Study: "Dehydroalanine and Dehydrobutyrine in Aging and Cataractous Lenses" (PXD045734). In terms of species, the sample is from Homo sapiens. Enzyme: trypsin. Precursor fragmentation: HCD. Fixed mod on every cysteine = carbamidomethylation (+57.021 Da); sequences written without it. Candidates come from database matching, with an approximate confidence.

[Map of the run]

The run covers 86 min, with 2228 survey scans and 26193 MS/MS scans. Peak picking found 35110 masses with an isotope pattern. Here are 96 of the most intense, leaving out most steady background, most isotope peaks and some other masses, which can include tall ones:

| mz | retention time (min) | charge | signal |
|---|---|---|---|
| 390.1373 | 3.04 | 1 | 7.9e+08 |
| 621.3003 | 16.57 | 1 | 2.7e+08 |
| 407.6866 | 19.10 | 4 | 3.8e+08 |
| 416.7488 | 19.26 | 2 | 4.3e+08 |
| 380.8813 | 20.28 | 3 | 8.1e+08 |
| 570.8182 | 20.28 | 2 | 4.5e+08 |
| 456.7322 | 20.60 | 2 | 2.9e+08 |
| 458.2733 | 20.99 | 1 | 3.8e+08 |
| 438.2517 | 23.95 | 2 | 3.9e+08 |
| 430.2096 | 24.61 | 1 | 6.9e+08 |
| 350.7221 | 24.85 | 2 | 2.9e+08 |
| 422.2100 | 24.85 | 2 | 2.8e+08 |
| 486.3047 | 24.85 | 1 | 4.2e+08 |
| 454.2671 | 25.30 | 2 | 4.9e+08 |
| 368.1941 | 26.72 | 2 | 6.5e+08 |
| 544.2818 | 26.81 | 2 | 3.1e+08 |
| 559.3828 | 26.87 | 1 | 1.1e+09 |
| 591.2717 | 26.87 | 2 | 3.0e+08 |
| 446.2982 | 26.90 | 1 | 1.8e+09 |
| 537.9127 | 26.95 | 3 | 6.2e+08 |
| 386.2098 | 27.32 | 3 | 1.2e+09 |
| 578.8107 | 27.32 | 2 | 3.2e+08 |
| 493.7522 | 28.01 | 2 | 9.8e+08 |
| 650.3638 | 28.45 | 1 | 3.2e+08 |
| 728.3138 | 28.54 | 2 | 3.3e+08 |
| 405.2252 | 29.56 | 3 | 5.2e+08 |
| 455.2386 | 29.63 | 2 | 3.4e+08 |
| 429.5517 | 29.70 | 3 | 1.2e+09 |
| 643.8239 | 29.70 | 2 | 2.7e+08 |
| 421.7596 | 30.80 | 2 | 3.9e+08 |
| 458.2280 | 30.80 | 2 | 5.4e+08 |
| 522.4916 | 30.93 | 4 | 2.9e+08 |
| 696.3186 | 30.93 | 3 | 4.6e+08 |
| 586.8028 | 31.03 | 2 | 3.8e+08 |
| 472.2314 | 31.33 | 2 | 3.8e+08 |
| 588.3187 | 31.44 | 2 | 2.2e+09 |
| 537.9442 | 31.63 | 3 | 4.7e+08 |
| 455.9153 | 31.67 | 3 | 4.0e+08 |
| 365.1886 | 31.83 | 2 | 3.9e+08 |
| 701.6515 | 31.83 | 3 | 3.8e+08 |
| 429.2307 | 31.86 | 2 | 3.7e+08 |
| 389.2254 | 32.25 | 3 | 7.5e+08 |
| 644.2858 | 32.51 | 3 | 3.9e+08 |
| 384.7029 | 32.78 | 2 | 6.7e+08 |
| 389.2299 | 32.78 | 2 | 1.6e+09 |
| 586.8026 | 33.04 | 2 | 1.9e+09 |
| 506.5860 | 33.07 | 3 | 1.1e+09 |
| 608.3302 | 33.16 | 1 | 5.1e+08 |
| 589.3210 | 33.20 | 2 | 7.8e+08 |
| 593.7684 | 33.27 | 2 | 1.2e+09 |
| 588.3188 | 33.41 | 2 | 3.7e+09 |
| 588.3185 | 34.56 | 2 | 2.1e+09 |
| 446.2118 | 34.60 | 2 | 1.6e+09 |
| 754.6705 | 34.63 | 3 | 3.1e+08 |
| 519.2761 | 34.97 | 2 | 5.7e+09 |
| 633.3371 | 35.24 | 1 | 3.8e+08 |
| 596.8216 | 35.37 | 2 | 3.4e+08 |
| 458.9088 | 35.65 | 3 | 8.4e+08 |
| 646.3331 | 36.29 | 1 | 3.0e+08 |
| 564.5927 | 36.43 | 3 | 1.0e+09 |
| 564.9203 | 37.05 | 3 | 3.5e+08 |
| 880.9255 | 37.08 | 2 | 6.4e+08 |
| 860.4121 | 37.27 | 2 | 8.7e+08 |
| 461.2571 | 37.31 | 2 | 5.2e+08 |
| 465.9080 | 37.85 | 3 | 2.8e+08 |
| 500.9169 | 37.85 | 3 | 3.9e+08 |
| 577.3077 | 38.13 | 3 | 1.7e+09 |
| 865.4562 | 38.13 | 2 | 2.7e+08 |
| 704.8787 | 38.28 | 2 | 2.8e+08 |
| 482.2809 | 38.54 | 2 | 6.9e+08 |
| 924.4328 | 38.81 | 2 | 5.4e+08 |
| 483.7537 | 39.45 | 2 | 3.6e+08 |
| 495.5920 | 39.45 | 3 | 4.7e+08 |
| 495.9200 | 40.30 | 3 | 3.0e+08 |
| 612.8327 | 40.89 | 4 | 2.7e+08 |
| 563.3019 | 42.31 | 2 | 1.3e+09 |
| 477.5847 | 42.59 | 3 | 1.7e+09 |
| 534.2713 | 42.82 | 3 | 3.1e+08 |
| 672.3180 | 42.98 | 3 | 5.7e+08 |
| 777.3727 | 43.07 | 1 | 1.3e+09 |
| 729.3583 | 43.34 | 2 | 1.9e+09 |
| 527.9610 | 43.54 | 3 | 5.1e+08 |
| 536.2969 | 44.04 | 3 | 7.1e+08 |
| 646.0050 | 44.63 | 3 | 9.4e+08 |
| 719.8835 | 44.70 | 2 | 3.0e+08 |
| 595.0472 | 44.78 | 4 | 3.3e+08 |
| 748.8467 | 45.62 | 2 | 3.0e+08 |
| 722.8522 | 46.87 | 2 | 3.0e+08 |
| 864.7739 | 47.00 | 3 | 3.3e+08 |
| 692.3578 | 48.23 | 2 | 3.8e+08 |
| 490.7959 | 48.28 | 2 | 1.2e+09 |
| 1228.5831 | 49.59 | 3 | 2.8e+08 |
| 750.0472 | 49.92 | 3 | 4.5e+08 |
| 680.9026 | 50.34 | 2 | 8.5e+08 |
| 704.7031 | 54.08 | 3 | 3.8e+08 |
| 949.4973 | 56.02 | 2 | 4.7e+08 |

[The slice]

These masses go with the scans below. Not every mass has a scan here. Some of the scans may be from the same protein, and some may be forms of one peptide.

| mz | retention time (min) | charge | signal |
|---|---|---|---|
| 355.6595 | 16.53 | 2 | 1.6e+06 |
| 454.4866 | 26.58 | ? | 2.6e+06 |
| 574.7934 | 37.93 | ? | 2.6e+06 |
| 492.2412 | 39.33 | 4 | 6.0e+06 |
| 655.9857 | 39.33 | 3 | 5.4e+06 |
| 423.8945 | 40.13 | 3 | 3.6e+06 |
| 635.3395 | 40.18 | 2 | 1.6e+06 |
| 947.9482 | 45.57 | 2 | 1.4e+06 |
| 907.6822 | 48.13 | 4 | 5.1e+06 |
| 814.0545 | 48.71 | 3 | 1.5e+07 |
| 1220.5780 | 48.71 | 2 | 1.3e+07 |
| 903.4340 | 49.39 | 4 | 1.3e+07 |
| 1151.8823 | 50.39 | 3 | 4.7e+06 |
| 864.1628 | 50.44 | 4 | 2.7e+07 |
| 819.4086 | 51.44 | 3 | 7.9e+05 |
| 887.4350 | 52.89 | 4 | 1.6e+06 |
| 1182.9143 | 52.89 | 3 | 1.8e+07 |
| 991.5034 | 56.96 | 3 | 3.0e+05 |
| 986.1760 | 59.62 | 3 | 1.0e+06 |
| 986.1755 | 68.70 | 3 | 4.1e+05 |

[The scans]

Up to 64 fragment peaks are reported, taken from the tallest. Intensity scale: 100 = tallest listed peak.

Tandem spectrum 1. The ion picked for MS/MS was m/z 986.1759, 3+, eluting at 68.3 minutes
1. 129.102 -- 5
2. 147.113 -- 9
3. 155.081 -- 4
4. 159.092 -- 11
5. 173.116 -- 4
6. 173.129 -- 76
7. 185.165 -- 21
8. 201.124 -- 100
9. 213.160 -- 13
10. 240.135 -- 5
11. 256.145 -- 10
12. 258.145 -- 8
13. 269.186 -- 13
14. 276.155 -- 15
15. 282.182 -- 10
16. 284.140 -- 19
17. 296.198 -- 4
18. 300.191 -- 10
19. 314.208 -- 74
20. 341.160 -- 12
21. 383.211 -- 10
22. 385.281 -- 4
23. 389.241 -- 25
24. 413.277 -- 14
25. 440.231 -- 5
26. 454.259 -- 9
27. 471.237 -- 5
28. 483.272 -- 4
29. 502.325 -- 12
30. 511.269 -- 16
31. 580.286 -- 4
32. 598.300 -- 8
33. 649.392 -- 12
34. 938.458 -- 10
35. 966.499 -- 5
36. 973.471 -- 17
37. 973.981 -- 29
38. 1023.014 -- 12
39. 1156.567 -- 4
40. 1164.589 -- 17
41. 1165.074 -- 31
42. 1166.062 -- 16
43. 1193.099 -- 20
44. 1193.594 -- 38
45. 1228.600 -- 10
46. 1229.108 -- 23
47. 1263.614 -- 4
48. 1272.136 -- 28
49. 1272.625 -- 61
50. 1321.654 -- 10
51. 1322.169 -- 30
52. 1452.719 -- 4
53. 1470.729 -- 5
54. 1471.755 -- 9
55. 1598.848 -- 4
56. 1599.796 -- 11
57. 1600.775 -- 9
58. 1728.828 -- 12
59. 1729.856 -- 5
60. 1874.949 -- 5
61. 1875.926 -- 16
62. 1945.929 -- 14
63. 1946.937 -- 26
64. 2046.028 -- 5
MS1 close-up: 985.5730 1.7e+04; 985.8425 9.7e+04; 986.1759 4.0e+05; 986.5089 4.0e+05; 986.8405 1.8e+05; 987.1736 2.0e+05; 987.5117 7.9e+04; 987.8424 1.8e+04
Top candidate: SIIVSAGPWVAFEQ[Deamidated]SNFRGEMFILEK
Certainty: 0.65
Lower-ranked matches: SIIVSAGPWVAFEQSN[Deamidated]FRGEMFILEK, probability 0.30
The peaks do not settle the modification site.
From: Beta-crystallin B1 (CRYBB1, P53674)
Explained peaks (top candidate):
  129.10 y1-H2O
  147.11 y1
  155.08 int(GP)
  159.09 imm. W
  173.13 a2
  185.17 int(IV-CO)
  201.12 b2
  213.16 int(IV)
  256.15 int(PW-CO)
  258.15 y2-H2O
  276.16 y2
  282.18 int(IVS-H2O)
  284.14 int(PW)
  296.20 b3-H2O
  300.19 int(IVS)
  314.21 b3
  341.16 int(GPW)
  383.21 int(PWV)
  385.28 a4
  389.24 y3
  413.28 b4
  440.23 int(GPWV)
  502.33 y4
  649.39 y5
  938.46 y15++
  966.50 y8
  973.98 y16++
  1156.57 y19-NH3++
  1165.07 y19++
  1193.59 y20++
  1229.11 y21++
  1263.61 y22-H2O++
  1272.63 y22++
  1322.17 y23++
  1452.72 y12-H2O
  1470.73 y12
  1599.80 y13
  1728.83 y14
  1875.93 y15
  1946.94 y16
  2046.03 y17

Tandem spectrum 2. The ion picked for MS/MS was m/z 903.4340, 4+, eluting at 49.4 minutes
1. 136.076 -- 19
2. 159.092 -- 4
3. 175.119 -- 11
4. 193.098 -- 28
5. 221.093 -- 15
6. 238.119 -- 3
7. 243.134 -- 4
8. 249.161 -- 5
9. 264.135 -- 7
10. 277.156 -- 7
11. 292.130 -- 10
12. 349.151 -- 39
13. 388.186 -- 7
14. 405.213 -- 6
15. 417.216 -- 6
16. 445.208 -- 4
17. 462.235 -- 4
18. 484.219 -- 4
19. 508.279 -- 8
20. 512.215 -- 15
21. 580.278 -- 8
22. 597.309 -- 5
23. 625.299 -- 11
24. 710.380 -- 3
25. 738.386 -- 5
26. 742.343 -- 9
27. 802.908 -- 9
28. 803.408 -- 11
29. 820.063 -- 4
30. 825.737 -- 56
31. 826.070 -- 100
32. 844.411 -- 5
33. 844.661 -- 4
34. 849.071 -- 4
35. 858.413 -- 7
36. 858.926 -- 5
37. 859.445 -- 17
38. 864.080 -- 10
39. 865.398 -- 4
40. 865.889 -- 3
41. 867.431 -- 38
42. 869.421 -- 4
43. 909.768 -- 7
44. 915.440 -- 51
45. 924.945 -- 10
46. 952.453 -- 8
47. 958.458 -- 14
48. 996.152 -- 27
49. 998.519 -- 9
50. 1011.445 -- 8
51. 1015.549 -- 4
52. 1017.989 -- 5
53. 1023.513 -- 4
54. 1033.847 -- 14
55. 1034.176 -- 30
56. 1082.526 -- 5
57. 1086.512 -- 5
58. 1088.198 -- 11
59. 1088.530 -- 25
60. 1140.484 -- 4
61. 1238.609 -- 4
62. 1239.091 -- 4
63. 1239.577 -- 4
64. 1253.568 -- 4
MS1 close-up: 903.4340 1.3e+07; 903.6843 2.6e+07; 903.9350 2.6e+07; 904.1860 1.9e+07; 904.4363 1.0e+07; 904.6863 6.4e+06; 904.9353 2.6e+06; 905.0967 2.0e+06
Top candidate: GYQYLLEPGDFRHWNEWGAFQ[Deamidated]PQMQSLRR
Certainty: 0.50
Lower-ranked matches: GYQYLLEPGDFRHWN[Deamidated]EWGAFQPQMQSLRR, probability 0.40
The peaks do not settle the modification site.
From: Beta-crystallin B1 (CRYBB1, P53674)
Explained peaks (top candidate):
  136.08 imm. Y
  159.09 imm. W
  175.12 y1
  193.10 a2
  221.09 b2
  243.13 int(LE)
  249.16 int(YL-CO)
  264.14 int(YQ-CO)
  277.16 int(YL)
  292.13 int(YQ)
  349.15 b3
  405.21 int(QYL)
  445.21 int(AFQ[Deamidated]P)
  484.22 a4
  508.28 y8++
  512.22 b4
  597.31 a5
  625.30 b5
  738.39 b6
  803.41 y13++
  825.74 y19+++
  826.07 y19+++ isotope
  858.93 y14-H2O++
  864.08 y20+++
  867.43 b7
  915.44 y22+++
  924.95 y15++
  958.46 y23+++
  996.15 y24+++
  998.52 y8-NH3
  1015.55 y8
  1017.99 y16++
  1033.85 y25+++
  1034.18 y25+++ isotope
  1086.51 y17++
  1088.20 y26+++
  1088.53 y26+++ isotope

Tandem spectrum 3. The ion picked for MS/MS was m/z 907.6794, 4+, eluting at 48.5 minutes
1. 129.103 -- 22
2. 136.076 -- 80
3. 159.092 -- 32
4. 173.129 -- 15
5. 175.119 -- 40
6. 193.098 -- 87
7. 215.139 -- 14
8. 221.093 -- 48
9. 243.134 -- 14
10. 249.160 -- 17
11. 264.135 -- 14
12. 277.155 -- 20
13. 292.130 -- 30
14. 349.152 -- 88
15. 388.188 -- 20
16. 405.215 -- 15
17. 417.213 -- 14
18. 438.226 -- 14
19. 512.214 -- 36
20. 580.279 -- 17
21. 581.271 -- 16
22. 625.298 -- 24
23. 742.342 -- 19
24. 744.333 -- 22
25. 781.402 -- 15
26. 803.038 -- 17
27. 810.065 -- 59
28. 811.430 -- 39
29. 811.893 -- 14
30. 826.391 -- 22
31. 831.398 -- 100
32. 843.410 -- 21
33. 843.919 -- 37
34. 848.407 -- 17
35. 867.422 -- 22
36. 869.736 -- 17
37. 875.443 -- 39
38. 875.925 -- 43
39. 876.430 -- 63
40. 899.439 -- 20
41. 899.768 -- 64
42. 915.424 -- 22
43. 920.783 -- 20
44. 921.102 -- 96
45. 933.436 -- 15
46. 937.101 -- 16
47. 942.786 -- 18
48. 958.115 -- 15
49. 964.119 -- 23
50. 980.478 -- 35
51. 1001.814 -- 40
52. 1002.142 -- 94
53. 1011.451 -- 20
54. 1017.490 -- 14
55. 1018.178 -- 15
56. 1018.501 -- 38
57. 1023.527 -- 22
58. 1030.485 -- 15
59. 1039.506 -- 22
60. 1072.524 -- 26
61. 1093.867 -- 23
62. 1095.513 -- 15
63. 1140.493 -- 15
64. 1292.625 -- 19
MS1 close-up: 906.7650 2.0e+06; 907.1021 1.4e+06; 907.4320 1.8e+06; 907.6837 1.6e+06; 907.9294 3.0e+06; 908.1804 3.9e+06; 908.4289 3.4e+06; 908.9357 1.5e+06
Top candidate: GYQYLLEPGDFRHWNEWGAFQPQ[Deamidated]M[Oxidation]Q[Deamidated]SLRR
Certainty: 0.15
Lower-ranked matches: GYQYLLEPGDFRHWNEWGAFQ[Deamidated]PQ[Deamidated]M[Oxidation]QSLRR, probability 0.15; GYQYLLEPGDFRHWNEWGAFQ[Deamidated]PQM[Oxidation]Q[Deamidated]SLRR, probability 0.15; GYQYLLEPGDFRHWN[Deamidated]EWGAFQPQ[Deamidated]M[Oxidation]QSLRR, probability 0.15
The peaks do not settle the modification site.
From: Beta-crystallin B1 (CRYBB1, P53674), if the peptide is right
Explained peaks (top candidate):
  136.08 imm. Y
  159.09 imm. W
  175.12 y1
  193.10 a2
  215.14 int(LE-CO)
  221.09 b2
  243.13 int(LE)
  249.16 int(YL-CO)
  264.14 int(YQ-CO)
  277.16 int(YL)
  292.13 int(YQ)
  349.15 b3
  405.22 int(QYL)
  512.21 b4
  625.30 b5
  811.89 y13++
  831.40 y19+++
  867.42 b7
  869.74 y20+++
  876.43 y14++
  921.10 y22+++
  933.44 y15++
  964.12 y23+++
  1001.81 y24+++
  1002.14 y24+++ isotope
  1039.51 y25+++
  1093.87 y26+++

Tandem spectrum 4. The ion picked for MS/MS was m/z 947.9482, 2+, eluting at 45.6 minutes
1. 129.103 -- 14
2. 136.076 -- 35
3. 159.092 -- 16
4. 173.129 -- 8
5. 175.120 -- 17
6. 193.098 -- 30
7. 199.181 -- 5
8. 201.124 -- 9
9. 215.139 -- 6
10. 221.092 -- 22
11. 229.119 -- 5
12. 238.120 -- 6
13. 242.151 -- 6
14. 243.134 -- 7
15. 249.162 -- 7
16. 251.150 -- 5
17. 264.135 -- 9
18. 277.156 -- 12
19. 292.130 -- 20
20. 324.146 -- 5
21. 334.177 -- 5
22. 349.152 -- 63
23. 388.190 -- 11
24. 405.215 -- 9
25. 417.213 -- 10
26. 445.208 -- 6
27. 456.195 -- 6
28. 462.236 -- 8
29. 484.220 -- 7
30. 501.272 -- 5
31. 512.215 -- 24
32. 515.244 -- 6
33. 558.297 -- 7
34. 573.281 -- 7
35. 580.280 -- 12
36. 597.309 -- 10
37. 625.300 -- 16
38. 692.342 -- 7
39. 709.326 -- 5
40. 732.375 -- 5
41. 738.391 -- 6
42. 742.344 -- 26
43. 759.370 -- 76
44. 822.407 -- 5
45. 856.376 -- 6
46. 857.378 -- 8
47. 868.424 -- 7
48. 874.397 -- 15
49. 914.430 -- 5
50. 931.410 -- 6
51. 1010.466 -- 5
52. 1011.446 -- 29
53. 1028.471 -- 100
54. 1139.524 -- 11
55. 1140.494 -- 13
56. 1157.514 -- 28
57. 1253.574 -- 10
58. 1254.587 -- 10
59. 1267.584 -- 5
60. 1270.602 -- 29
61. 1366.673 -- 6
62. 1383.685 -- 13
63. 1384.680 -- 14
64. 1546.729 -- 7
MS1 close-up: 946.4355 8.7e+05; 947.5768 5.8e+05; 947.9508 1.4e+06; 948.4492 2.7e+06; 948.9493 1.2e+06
Top candidate: GYQYLLEPGDFRHWN
Certainty: 0.99
From: Beta-crystallin B1 (CRYBB1, P53674)
Explained peaks:
  136.08 imm. Y
  159.09 imm. W
  193.10 a2
  215.14 int(LE-CO)
  221.09 b2
  243.13 int(LE)
  249.16 int(YL-CO)
  264.14 int(YQ-CO)
  277.16 int(YL)
  292.13 int(YQ)
  324.15 int(HW)
  349.15 b3
  405.22 int(QYL)
  456.20 y3
  484.22 a4
  512.22 b4
  573.28 int(PGDFR)
  625.30 b5
  692.34 y11++
  738.39 b6
  742.34 y5-NH3
  759.37 y5
  857.38 y6-NH3
  874.40 y6
  931.41 y7
  1010.47 y8-H2O
  1011.45 y8-NH3
  1028.47 y8
  1140.49 y9-NH3
  1157.51 y9
  1253.57 y10-NH3
  1254.59 y10-NH3 isotope
  1270.60 y10
  1383.69 y11
  1384.68 y11 isotope

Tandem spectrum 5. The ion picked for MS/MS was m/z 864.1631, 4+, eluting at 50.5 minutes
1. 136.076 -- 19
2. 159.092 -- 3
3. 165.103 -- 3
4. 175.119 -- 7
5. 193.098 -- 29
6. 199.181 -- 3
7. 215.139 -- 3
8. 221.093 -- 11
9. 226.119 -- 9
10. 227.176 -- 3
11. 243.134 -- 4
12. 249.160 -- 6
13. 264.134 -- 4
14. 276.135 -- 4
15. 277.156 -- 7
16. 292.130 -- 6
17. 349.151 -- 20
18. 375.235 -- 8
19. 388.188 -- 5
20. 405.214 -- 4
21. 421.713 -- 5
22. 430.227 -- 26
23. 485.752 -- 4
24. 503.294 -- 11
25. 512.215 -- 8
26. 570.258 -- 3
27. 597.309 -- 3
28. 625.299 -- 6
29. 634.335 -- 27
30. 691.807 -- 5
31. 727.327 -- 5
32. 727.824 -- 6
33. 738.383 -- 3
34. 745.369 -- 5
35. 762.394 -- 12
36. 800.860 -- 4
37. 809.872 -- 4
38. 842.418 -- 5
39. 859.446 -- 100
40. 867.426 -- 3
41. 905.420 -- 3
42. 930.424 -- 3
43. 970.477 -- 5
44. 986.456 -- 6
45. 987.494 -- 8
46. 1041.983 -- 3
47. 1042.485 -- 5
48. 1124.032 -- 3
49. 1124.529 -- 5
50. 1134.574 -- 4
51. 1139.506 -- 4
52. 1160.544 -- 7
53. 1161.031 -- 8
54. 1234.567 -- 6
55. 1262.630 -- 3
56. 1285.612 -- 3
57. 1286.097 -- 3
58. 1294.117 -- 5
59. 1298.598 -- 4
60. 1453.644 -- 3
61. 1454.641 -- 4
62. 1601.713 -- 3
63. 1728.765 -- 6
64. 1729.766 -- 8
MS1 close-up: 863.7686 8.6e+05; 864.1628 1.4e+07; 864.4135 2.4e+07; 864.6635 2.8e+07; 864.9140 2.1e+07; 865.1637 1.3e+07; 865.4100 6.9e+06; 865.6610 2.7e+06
Relative to scan 4, the neutral mass is about 1558.74 Da heavier. The peaks in common include that scan's b2, b3, b4, b5 and b6.
Top candidate: GYQYLLEPGDFRHWNEWGAFQPQMQSLR
Certainty: 0.99
From: Beta-crystallin B1 (CRYBB1, P53674)
Explained peaks:
  136.08 imm. Y
  159.09 imm. W
  175.12 y1
  193.10 a2
  199.18 int(LL-CO)
  215.14 int(LE-CO)
  221.09 b2
  226.12 int(QP)
  227.18 int(LL)
  243.13 int(LE)
  249.16 int(YL-CO)
  264.13 int(YQ-CO)
  276.14 int(FQ)
  277.16 int(YL)
  292.13 int(YQ)
  349.15 b3
  375.24 y3
  405.21 int(QYL)
  421.71 y7-NH3++
  430.23 y7++
  503.29 y4
  512.22 b4
  625.30 b5
  634.34 y5
  738.38 b6
  745.37 y6-NH3
  762.39 y6
  842.42 y7-NH3
  859.45 y7
  867.43 b7
  930.42 b15-NH3++
  970.48 y8-NH3
  1134.57 y9
  1160.54 b19++
  1262.63 y11
  1294.12 y21++

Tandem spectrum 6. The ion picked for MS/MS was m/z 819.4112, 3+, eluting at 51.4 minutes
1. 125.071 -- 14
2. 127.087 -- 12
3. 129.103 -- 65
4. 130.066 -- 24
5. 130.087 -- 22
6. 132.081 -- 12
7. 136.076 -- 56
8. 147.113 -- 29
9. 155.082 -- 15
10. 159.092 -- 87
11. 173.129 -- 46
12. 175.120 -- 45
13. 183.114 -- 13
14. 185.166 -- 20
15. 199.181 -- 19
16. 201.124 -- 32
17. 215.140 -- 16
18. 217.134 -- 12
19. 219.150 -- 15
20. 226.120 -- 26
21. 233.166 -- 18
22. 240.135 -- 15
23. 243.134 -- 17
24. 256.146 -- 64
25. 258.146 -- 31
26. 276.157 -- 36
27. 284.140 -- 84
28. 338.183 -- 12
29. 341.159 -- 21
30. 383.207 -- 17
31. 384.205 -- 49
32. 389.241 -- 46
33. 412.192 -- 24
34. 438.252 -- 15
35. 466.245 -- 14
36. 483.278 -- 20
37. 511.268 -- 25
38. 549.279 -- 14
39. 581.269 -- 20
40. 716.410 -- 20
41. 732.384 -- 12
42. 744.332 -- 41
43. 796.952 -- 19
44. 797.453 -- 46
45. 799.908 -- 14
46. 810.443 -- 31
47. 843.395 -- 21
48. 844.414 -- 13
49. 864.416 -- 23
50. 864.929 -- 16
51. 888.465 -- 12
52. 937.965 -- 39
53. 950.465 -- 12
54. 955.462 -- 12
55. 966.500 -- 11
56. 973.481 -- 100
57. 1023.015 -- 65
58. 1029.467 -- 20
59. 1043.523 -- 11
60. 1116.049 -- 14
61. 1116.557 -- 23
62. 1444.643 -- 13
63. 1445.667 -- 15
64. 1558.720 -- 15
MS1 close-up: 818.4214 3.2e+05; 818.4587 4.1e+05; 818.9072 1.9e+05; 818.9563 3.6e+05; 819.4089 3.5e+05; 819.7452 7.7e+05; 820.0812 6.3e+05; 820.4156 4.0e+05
Top candidate: AGPWVAFEQSNFRGEMFILEK
Certainty: 0.99
From: Beta-crystallin B1 (CRYBB1, P53674)
Explained peaks:
  129.10 y1-H2O
  130.09 y1-NH3
  147.11 y1
  159.09 imm. W
  226.12 b3
  258.15 y2-H2O
  276.16 y2
  383.21 int(PWV)
  389.24 y3
  511.27 b5
  799.91 y13++
  937.97 y15++
  966.50 y8
  973.48 y16++
  1023.02 y17++
  1116.05 y18++
  1116.56 y18++ isotope

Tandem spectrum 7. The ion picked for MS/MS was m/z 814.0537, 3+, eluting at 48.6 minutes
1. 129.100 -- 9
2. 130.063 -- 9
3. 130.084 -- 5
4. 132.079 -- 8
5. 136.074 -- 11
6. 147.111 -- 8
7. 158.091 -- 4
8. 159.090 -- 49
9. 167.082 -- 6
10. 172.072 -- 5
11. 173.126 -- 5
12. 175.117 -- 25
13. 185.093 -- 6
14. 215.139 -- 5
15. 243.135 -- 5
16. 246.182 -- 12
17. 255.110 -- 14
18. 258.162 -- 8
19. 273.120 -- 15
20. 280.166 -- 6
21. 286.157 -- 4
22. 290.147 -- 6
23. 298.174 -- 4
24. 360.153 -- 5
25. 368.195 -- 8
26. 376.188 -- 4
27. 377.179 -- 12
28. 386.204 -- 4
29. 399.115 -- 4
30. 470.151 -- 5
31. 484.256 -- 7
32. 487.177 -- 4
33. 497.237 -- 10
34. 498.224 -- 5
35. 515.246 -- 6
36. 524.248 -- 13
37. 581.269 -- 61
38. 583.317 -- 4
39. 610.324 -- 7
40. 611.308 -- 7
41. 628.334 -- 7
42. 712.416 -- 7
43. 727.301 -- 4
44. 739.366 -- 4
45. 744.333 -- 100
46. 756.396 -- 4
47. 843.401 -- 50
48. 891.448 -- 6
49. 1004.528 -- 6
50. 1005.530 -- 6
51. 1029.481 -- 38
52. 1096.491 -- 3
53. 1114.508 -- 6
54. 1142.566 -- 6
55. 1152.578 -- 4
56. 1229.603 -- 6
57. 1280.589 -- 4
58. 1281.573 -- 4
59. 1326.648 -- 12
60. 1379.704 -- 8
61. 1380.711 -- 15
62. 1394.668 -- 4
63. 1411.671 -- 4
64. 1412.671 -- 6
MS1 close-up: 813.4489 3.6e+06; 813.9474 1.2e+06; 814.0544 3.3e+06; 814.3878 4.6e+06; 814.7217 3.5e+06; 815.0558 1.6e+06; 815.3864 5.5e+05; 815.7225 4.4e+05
Top candidate: GNTIEIQGDDAPSLWVYGFSDR
Certainty: 0.99
From: Beta-crystallin B1 (CRYBB1, P53674)
Explained peaks:
  136.07 imm. Y
  158.09 y1-NH3
  159.09 imm. W
  167.08 int(PS-H2O)
  172.07 b2
  175.12 y1
  185.09 int(PS)
  215.14 int(TI)
  243.14 int(IE)
  255.11 b3-H2O
  258.16 int(WV-CO)
  273.12 b3
  286.16 int(WV)
  290.15 y2
  360.15 y3-NH3
  368.20 b4-H2O
  377.18 y3
  386.20 b4
  484.26 int(PSLW)
  497.24 b5-H2O
  498.22 b5-NH3
  515.25 b5
  524.25 y4
  581.27 y5
  610.32 b6-H2O
  611.31 b6-NH3
  628.33 b6
  727.30 y6-NH3
  739.37 b7-NH3
  744.33 y6
  756.40 b7
  843.40 y7
  1029.48 y8
  1096.49 b11-H2O
  1114.51 b11
  1142.57 y9
  1229.60 y10
  1280.59 b13-H2O
  1281.57 b13-NH3
  1326.65 y11
  1411.67 b14
  1412.67 b14 isotope

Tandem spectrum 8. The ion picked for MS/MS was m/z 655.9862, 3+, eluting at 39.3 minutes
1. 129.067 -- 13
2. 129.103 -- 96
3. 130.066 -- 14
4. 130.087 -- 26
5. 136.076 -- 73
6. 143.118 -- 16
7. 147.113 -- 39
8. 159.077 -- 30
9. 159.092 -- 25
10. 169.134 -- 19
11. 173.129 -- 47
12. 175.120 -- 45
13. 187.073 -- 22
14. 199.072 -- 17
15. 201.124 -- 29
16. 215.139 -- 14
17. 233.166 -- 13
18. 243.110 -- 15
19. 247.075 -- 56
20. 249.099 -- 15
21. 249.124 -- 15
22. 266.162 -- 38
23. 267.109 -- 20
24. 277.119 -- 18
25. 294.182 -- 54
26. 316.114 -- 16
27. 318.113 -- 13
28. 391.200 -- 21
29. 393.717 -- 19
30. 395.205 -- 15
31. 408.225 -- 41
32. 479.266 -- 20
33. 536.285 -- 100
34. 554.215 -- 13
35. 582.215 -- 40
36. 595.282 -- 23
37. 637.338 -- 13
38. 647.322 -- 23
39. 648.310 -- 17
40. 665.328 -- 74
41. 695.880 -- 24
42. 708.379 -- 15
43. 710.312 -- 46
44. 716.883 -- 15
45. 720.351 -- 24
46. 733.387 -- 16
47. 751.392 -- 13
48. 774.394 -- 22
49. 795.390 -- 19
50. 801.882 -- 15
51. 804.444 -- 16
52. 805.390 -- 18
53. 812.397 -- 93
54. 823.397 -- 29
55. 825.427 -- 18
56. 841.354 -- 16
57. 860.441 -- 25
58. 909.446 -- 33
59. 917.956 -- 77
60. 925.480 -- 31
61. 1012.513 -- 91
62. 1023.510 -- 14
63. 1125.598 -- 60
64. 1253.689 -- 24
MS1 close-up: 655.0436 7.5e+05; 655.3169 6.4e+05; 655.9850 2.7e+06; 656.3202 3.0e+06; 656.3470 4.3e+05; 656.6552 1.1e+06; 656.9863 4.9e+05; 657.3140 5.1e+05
Top candidate: MDAQ[Deamidated]EHKISLFEGANFK
Certainty: 0.95
From: Beta-crystallin B1 (CRYBB1, P53674)
Explained peaks:
  129.07 int(GA)
  129.10 y1-H2O
  130.09 y1-NH3
  147.11 y1
  159.08 int(DA-CO)
  173.13 int(IS-CO)
  187.07 int(DA)
  201.12 int(IS)
  243.11 int(GAN)
  247.08 b2
  249.10 int(EH-H2O)
  249.12 int(FE-CO)
  266.16 int(HK)
  267.11 int(EH)
  277.12 int(FE)
  294.18 y2
  316.11 int(DAQ[Deamidated])
  318.11 b3
  391.20 y3-NH3
  395.21 int(EHK)
  408.23 y3
  479.27 y4
  536.29 y5
  647.32 y6-H2O
  665.33 y6
  695.88 y12++
  751.39 y13-H2O++
  812.40 y7
  841.35 b7
  860.44 y15++
  909.45 y16-NH3++
  917.96 y16++
  925.48 y8
  1012.51 y9
  1125.60 y10
  1253.69 y11

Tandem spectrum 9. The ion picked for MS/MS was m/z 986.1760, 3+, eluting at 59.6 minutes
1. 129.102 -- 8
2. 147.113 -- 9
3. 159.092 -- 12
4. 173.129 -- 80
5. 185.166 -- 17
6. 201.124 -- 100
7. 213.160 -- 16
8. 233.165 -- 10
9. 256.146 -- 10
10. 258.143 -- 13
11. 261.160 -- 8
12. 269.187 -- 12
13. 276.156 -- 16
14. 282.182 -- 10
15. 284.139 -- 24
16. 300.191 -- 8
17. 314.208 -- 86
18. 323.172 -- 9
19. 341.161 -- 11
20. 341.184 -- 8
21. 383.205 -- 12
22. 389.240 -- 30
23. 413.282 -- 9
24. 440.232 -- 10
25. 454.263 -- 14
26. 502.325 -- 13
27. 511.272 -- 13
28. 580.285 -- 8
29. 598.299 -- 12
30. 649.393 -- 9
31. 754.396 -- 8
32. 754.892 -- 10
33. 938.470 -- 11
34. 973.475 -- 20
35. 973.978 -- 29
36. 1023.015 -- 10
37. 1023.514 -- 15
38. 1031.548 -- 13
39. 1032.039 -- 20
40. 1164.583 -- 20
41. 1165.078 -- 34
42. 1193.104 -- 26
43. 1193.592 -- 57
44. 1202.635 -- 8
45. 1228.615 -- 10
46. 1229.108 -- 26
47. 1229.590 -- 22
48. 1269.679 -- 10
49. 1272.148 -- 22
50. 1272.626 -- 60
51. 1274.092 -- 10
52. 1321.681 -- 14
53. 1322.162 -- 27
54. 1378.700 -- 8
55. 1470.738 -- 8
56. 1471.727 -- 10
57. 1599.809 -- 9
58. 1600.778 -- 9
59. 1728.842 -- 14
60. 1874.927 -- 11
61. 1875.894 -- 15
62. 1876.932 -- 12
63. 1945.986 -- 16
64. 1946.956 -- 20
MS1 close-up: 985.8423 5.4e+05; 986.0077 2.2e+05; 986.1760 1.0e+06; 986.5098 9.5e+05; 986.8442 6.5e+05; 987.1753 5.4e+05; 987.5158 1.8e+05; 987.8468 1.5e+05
Relative to scan 6, this peptide measures about 500.29 Da heavier. Shared peaks include that scan's y1, y2 and y3.
Top candidate: SIIVSAGPWVAFEQSN[Deamidated]FRGEMFILEK
Certainty: 0.60
Lower-ranked matches: SIIVSAGPWVAFEQ[Deamidated]SNFRGEMFILEK, probability 0.30
The peaks do not settle the modification site.
From: Beta-crystallin B1 (CRYBB1, P53674)
Explained peaks (top candidate):
  129.10 y1-H2O
  147.11 y1
  159.09 imm. W
  173.13 a2
  185.17 int(IV-CO)
  201.12 b2
  213.16 int(IV)
  233.17 int(FI-CO)
  256.15 int(PW-CO)
  258.14 y2-H2O
  261.16 int(FI)
  276.16 y2
  282.18 int(IVS-H2O)
  284.14 int(PW)
  300.19 int(IVS)
  314.21 b3
  341.16 int(GPW)
  389.24 y3
  413.28 b4
  440.23 int(GPWV)
  502.33 y4
  649.39 y5
  938.47 y15++
  973.98 y16++
  1023.51 y17++
  1165.08 y19++
  1193.59 y20++
  1229.11 y21++
  1269.68 y10
  1272.63 y22++
  1322.16 y23++
  1378.70 y24++
  1471.73 y12
  1599.81 y13
  1728.84 y14
  1875.89 y15
  1946.96 y16

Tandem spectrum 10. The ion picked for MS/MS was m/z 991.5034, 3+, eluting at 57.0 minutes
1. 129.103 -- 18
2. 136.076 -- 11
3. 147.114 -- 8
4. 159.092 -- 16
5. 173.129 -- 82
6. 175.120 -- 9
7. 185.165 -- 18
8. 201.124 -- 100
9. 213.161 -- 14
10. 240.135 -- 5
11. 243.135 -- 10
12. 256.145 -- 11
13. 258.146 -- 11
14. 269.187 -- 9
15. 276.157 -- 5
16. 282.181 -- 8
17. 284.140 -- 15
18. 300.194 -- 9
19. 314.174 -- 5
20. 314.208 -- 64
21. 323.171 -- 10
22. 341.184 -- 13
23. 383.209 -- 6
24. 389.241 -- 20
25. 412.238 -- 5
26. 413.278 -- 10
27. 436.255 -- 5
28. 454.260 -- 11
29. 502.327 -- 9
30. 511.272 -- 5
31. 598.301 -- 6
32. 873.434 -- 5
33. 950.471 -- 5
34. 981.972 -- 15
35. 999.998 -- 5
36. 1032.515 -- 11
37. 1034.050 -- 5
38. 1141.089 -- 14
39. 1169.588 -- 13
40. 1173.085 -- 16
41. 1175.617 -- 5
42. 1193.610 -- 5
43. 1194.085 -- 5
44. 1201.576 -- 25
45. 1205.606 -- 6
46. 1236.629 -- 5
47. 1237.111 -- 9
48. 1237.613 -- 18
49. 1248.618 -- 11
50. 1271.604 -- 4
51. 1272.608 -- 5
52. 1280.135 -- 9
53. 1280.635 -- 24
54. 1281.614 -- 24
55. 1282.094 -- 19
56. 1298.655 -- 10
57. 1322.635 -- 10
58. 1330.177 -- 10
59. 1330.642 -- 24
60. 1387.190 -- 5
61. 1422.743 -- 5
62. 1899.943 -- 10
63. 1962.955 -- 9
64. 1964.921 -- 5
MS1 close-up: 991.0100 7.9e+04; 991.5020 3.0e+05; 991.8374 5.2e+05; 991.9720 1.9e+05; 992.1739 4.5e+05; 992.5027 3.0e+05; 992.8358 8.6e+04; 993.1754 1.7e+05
Top candidate: SIIVSAGPWVAFEQSN[Deamidated]FRGEM[Oxidation]FILEK
Certainty: 0.20
Lower-ranked matches: SIIVSAGPWVAFEQ[Deamidated]SNFRGEM[Oxidation]FILEK, probability 0.20
The peaks do not settle the modification site.
From: Beta-crystallin B1 (CRYBB1, P53674), if the peptide is right
Explained peaks (top candidate):
  129.10 y1-H2O
  147.11 y1
  159.09 imm. W
  173.13 a2
  185.17 int(IV-CO)
  201.12 b2
  213.16 int(IV)
  243.14 int(LE)
  256.15 int(PW-CO)
  258.15 y2-H2O
  276.16 y2
  282.18 int(IVS-H2O)
  284.14 int(PW)
  300.19 int(IVS)
  314.21 b3
  383.21 int(PWV)
  389.24 y3
  413.28 b4
  502.33 y4
  981.97 y16++
  1169.59 y20-CH4SO++
  1173.09 y19++
  1201.58 y20++
  1237.11 y21++
  1237.61 y21++ isotope
  1248.62 y22-CH4SO++
  1271.60 y22-H2O++
  1280.64 y22++
  1330.18 y23++
  1962.96 y16

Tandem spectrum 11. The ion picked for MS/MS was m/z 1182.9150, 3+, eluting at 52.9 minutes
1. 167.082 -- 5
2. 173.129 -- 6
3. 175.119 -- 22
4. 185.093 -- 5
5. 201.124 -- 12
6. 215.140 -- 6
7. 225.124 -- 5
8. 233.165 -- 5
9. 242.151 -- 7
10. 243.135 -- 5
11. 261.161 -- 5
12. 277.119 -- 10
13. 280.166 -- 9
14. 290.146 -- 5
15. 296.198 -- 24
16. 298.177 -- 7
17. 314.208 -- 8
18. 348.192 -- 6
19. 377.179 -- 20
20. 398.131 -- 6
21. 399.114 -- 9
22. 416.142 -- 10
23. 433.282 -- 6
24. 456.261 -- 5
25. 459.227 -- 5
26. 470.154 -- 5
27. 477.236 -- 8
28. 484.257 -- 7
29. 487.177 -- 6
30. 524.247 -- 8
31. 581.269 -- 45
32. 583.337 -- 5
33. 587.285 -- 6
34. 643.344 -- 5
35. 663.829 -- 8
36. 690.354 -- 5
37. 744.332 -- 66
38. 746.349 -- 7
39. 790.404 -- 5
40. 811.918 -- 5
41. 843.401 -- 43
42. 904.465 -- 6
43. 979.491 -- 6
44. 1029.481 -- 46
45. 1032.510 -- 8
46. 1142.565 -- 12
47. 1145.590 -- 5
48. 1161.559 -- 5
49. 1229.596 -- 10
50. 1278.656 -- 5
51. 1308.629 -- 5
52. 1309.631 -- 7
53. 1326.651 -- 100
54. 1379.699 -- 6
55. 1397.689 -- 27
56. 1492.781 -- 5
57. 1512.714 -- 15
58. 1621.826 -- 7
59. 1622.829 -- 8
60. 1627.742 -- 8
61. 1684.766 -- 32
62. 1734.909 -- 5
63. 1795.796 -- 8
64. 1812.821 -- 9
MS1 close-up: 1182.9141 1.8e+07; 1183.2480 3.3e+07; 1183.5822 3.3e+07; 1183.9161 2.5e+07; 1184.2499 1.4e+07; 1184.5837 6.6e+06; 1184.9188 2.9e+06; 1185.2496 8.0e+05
Relative to scan 7, the neutral mass is about 1106.58 Da heavier. The peaks in common include that scan's y4, y5, y6, y7, y8, y9, y10 and y11. Shifted by that mass: that scan's b2 to 1278.66 (b12 here), b3 to 1379.70 (b13 here), b4 to 1492.78 (b14 here), b5 to 1621.83 (b15 here), b6 to 1734.91 (b16 here).
Top candidate: ISLFEGANFKGNTIEIQGDDAPSLWVYGFSDR
Certainty: 0.99
From: Beta-crystallin B1 (CRYBB1, P53674)
Explained peaks:
  167.08 int(PS-H2O)
  173.13 a2
  175.12 y1
  185.09 int(PS)
  201.12 b2
  215.14 int(TI)
  225.12 int(IE-H2O)
  233.17 int(LF-CO)
  242.15 int(IQ)
  243.14 int(IE)
  261.16 int(LF)
  277.12 int(FE)
  280.17 int(PSL-H2O)
  290.15 y2
  296.20 b3-H2O
  298.18 int(PSL)
  314.21 b3
  348.19 int(SLF)
  377.18 y3
  416.14 int(QGDD)
  477.24 int(SLFE)
  484.26 int(PSLW)
  524.25 y4
  581.27 y5
  663.83 y11++
  690.35 b13++
  744.33 y6
  843.40 y7
  979.49 b9
  1029.48 y8
  1142.57 y9
  1229.60 y10
  1278.66 b12
  1308.63 y11-H2O
  1309.63 y11-NH3
  1326.65 y11
  1379.70 b13
  1397.69 y12
  1492.78 b14
  1512.71 y13
  1621.83 b15
  1622.83 b15 isotope
  1627.74 y14
  1684.77 y15
  1734.91 b16
  1795.80 y16-NH3
  1812.82 y16

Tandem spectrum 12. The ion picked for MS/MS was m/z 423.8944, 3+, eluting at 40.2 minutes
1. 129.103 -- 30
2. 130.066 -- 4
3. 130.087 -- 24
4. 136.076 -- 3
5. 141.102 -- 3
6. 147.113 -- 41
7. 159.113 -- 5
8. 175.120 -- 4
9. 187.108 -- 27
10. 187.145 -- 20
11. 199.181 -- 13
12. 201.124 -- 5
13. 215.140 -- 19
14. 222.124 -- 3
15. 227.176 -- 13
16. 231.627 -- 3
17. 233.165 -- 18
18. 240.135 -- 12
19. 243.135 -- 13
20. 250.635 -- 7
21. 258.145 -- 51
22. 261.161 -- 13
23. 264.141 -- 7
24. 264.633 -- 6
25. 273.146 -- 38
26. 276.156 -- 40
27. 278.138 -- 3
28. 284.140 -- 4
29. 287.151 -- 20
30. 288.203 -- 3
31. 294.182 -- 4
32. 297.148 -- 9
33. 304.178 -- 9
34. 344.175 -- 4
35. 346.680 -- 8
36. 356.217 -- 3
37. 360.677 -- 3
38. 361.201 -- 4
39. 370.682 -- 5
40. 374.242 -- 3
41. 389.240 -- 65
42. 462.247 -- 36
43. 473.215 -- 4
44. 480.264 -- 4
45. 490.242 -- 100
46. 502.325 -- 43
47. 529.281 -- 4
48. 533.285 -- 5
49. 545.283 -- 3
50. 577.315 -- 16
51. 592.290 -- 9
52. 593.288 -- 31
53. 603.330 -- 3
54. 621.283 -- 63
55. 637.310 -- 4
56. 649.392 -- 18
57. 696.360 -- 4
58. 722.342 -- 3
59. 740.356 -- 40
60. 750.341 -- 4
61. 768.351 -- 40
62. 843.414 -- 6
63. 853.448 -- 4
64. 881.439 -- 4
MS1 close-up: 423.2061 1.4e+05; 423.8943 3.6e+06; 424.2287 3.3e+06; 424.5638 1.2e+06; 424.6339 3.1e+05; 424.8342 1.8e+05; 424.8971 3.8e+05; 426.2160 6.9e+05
Relative to scan 6, this peptide measures about 1186.55 Da lighter. The peaks in common include that scan's y1, y2 and y3.
Top candidate: FRGEMFILEK
Certainty: 0.99
From: Beta-crystallin B1 (CRYBB1, P53674)
Explained peaks:
  129.10 y1-H2O
  130.07 y2-NH3++
  130.09 y1-NH3
  147.11 y1
  199.18 int(IL-CO)
  215.14 int(LE-CO)
  227.18 int(IL)
  233.17 int(FI-CO)
  243.14 int(LE)
  258.15 y2-H2O
  261.16 int(FI)
  276.16 y2
  287.15 b2-NH3
  304.18 b2
  344.18 b3-NH3
  356.22 int(ILE)
  361.20 b3
  374.24 int(FIL)
  389.24 y3
  462.25 a4
  473.22 b4-NH3
  490.24 b4
  502.33 y4
  593.29 a5
  621.28 b5
  649.39 y5
  740.36 a6
  750.34 b6-H2O
  768.35 b6
  881.44 b7

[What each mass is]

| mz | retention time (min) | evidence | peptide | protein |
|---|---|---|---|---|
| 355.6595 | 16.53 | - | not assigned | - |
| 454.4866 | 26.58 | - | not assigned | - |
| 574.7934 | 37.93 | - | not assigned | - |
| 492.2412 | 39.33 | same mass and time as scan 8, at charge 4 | MDAQ[Deamidated]EHKISLFEGANFK | CRYBB1 |
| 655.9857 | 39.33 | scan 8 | MDAQ[Deamidated]EHKISLFEGANFK | CRYBB1 |
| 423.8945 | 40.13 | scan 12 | FRGEMFILEK | CRYBB1 |
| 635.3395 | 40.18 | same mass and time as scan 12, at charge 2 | FRGEMFILEK | CRYBB1 |
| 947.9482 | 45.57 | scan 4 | GYQYLLEPGDFRHWN | CRYBB1 |
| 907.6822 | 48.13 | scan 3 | GYQYLLEPGDFRHWNEWGAFQPQ[Deamidated]M[Oxidation]Q[Deamidated]SLRR (only a guess) | CRYBB1, if the peptide is right |
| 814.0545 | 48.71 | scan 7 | GNTIEIQGDDAPSLWVYGFSDR | CRYBB1 |
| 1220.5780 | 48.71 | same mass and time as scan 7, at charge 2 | GNTIEIQGDDAPSLWVYGFSDR | CRYBB1 |
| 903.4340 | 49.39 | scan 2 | GYQYLLEPGDFRHWNEWGAFQ[Deamidated]PQMQSLRR (site uncertain) | CRYBB1 |
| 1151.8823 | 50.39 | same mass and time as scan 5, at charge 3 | GYQYLLEPGDFRHWNEWGAFQPQMQSLR | CRYBB1 |
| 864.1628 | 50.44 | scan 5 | GYQYLLEPGDFRHWNEWGAFQPQMQSLR | CRYBB1 |
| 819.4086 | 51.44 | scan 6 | AGPWVAFEQSNFRGEMFILEK | CRYBB1 |
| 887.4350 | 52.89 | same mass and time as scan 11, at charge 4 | ISLFEGANFKGNTIEIQGDDAPSLWVYGFSDR | CRYBB1 |
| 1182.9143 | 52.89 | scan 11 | ISLFEGANFKGNTIEIQGDDAPSLWVYGFSDR | CRYBB1 |
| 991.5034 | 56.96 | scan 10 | SIIVSAGPWVAFEQSN[Deamidated]FRGEM[Oxidation]FILEK (only a guess) | CRYBB1, if the peptide is right |
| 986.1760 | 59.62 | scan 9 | SIIVSAGPWVAFEQSN[Deamidated]FRGEMFILEK (site uncertain) | CRYBB1 |
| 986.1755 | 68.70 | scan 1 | SIIVSAGPWVAFEQ[Deamidated]SNFRGEMFILEK (site uncertain) | CRYBB1 |

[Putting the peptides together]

- Scans 1, 2, 4, 5, 6, 7, 8, 9, 11 and 12: 9 peptides of Beta-crystallin B1 (CRYBB1, P53674). These scans cover residues 93-118, 144-182 and 203-231 of its 252 residues. Scans 3 and 10 may belong here too.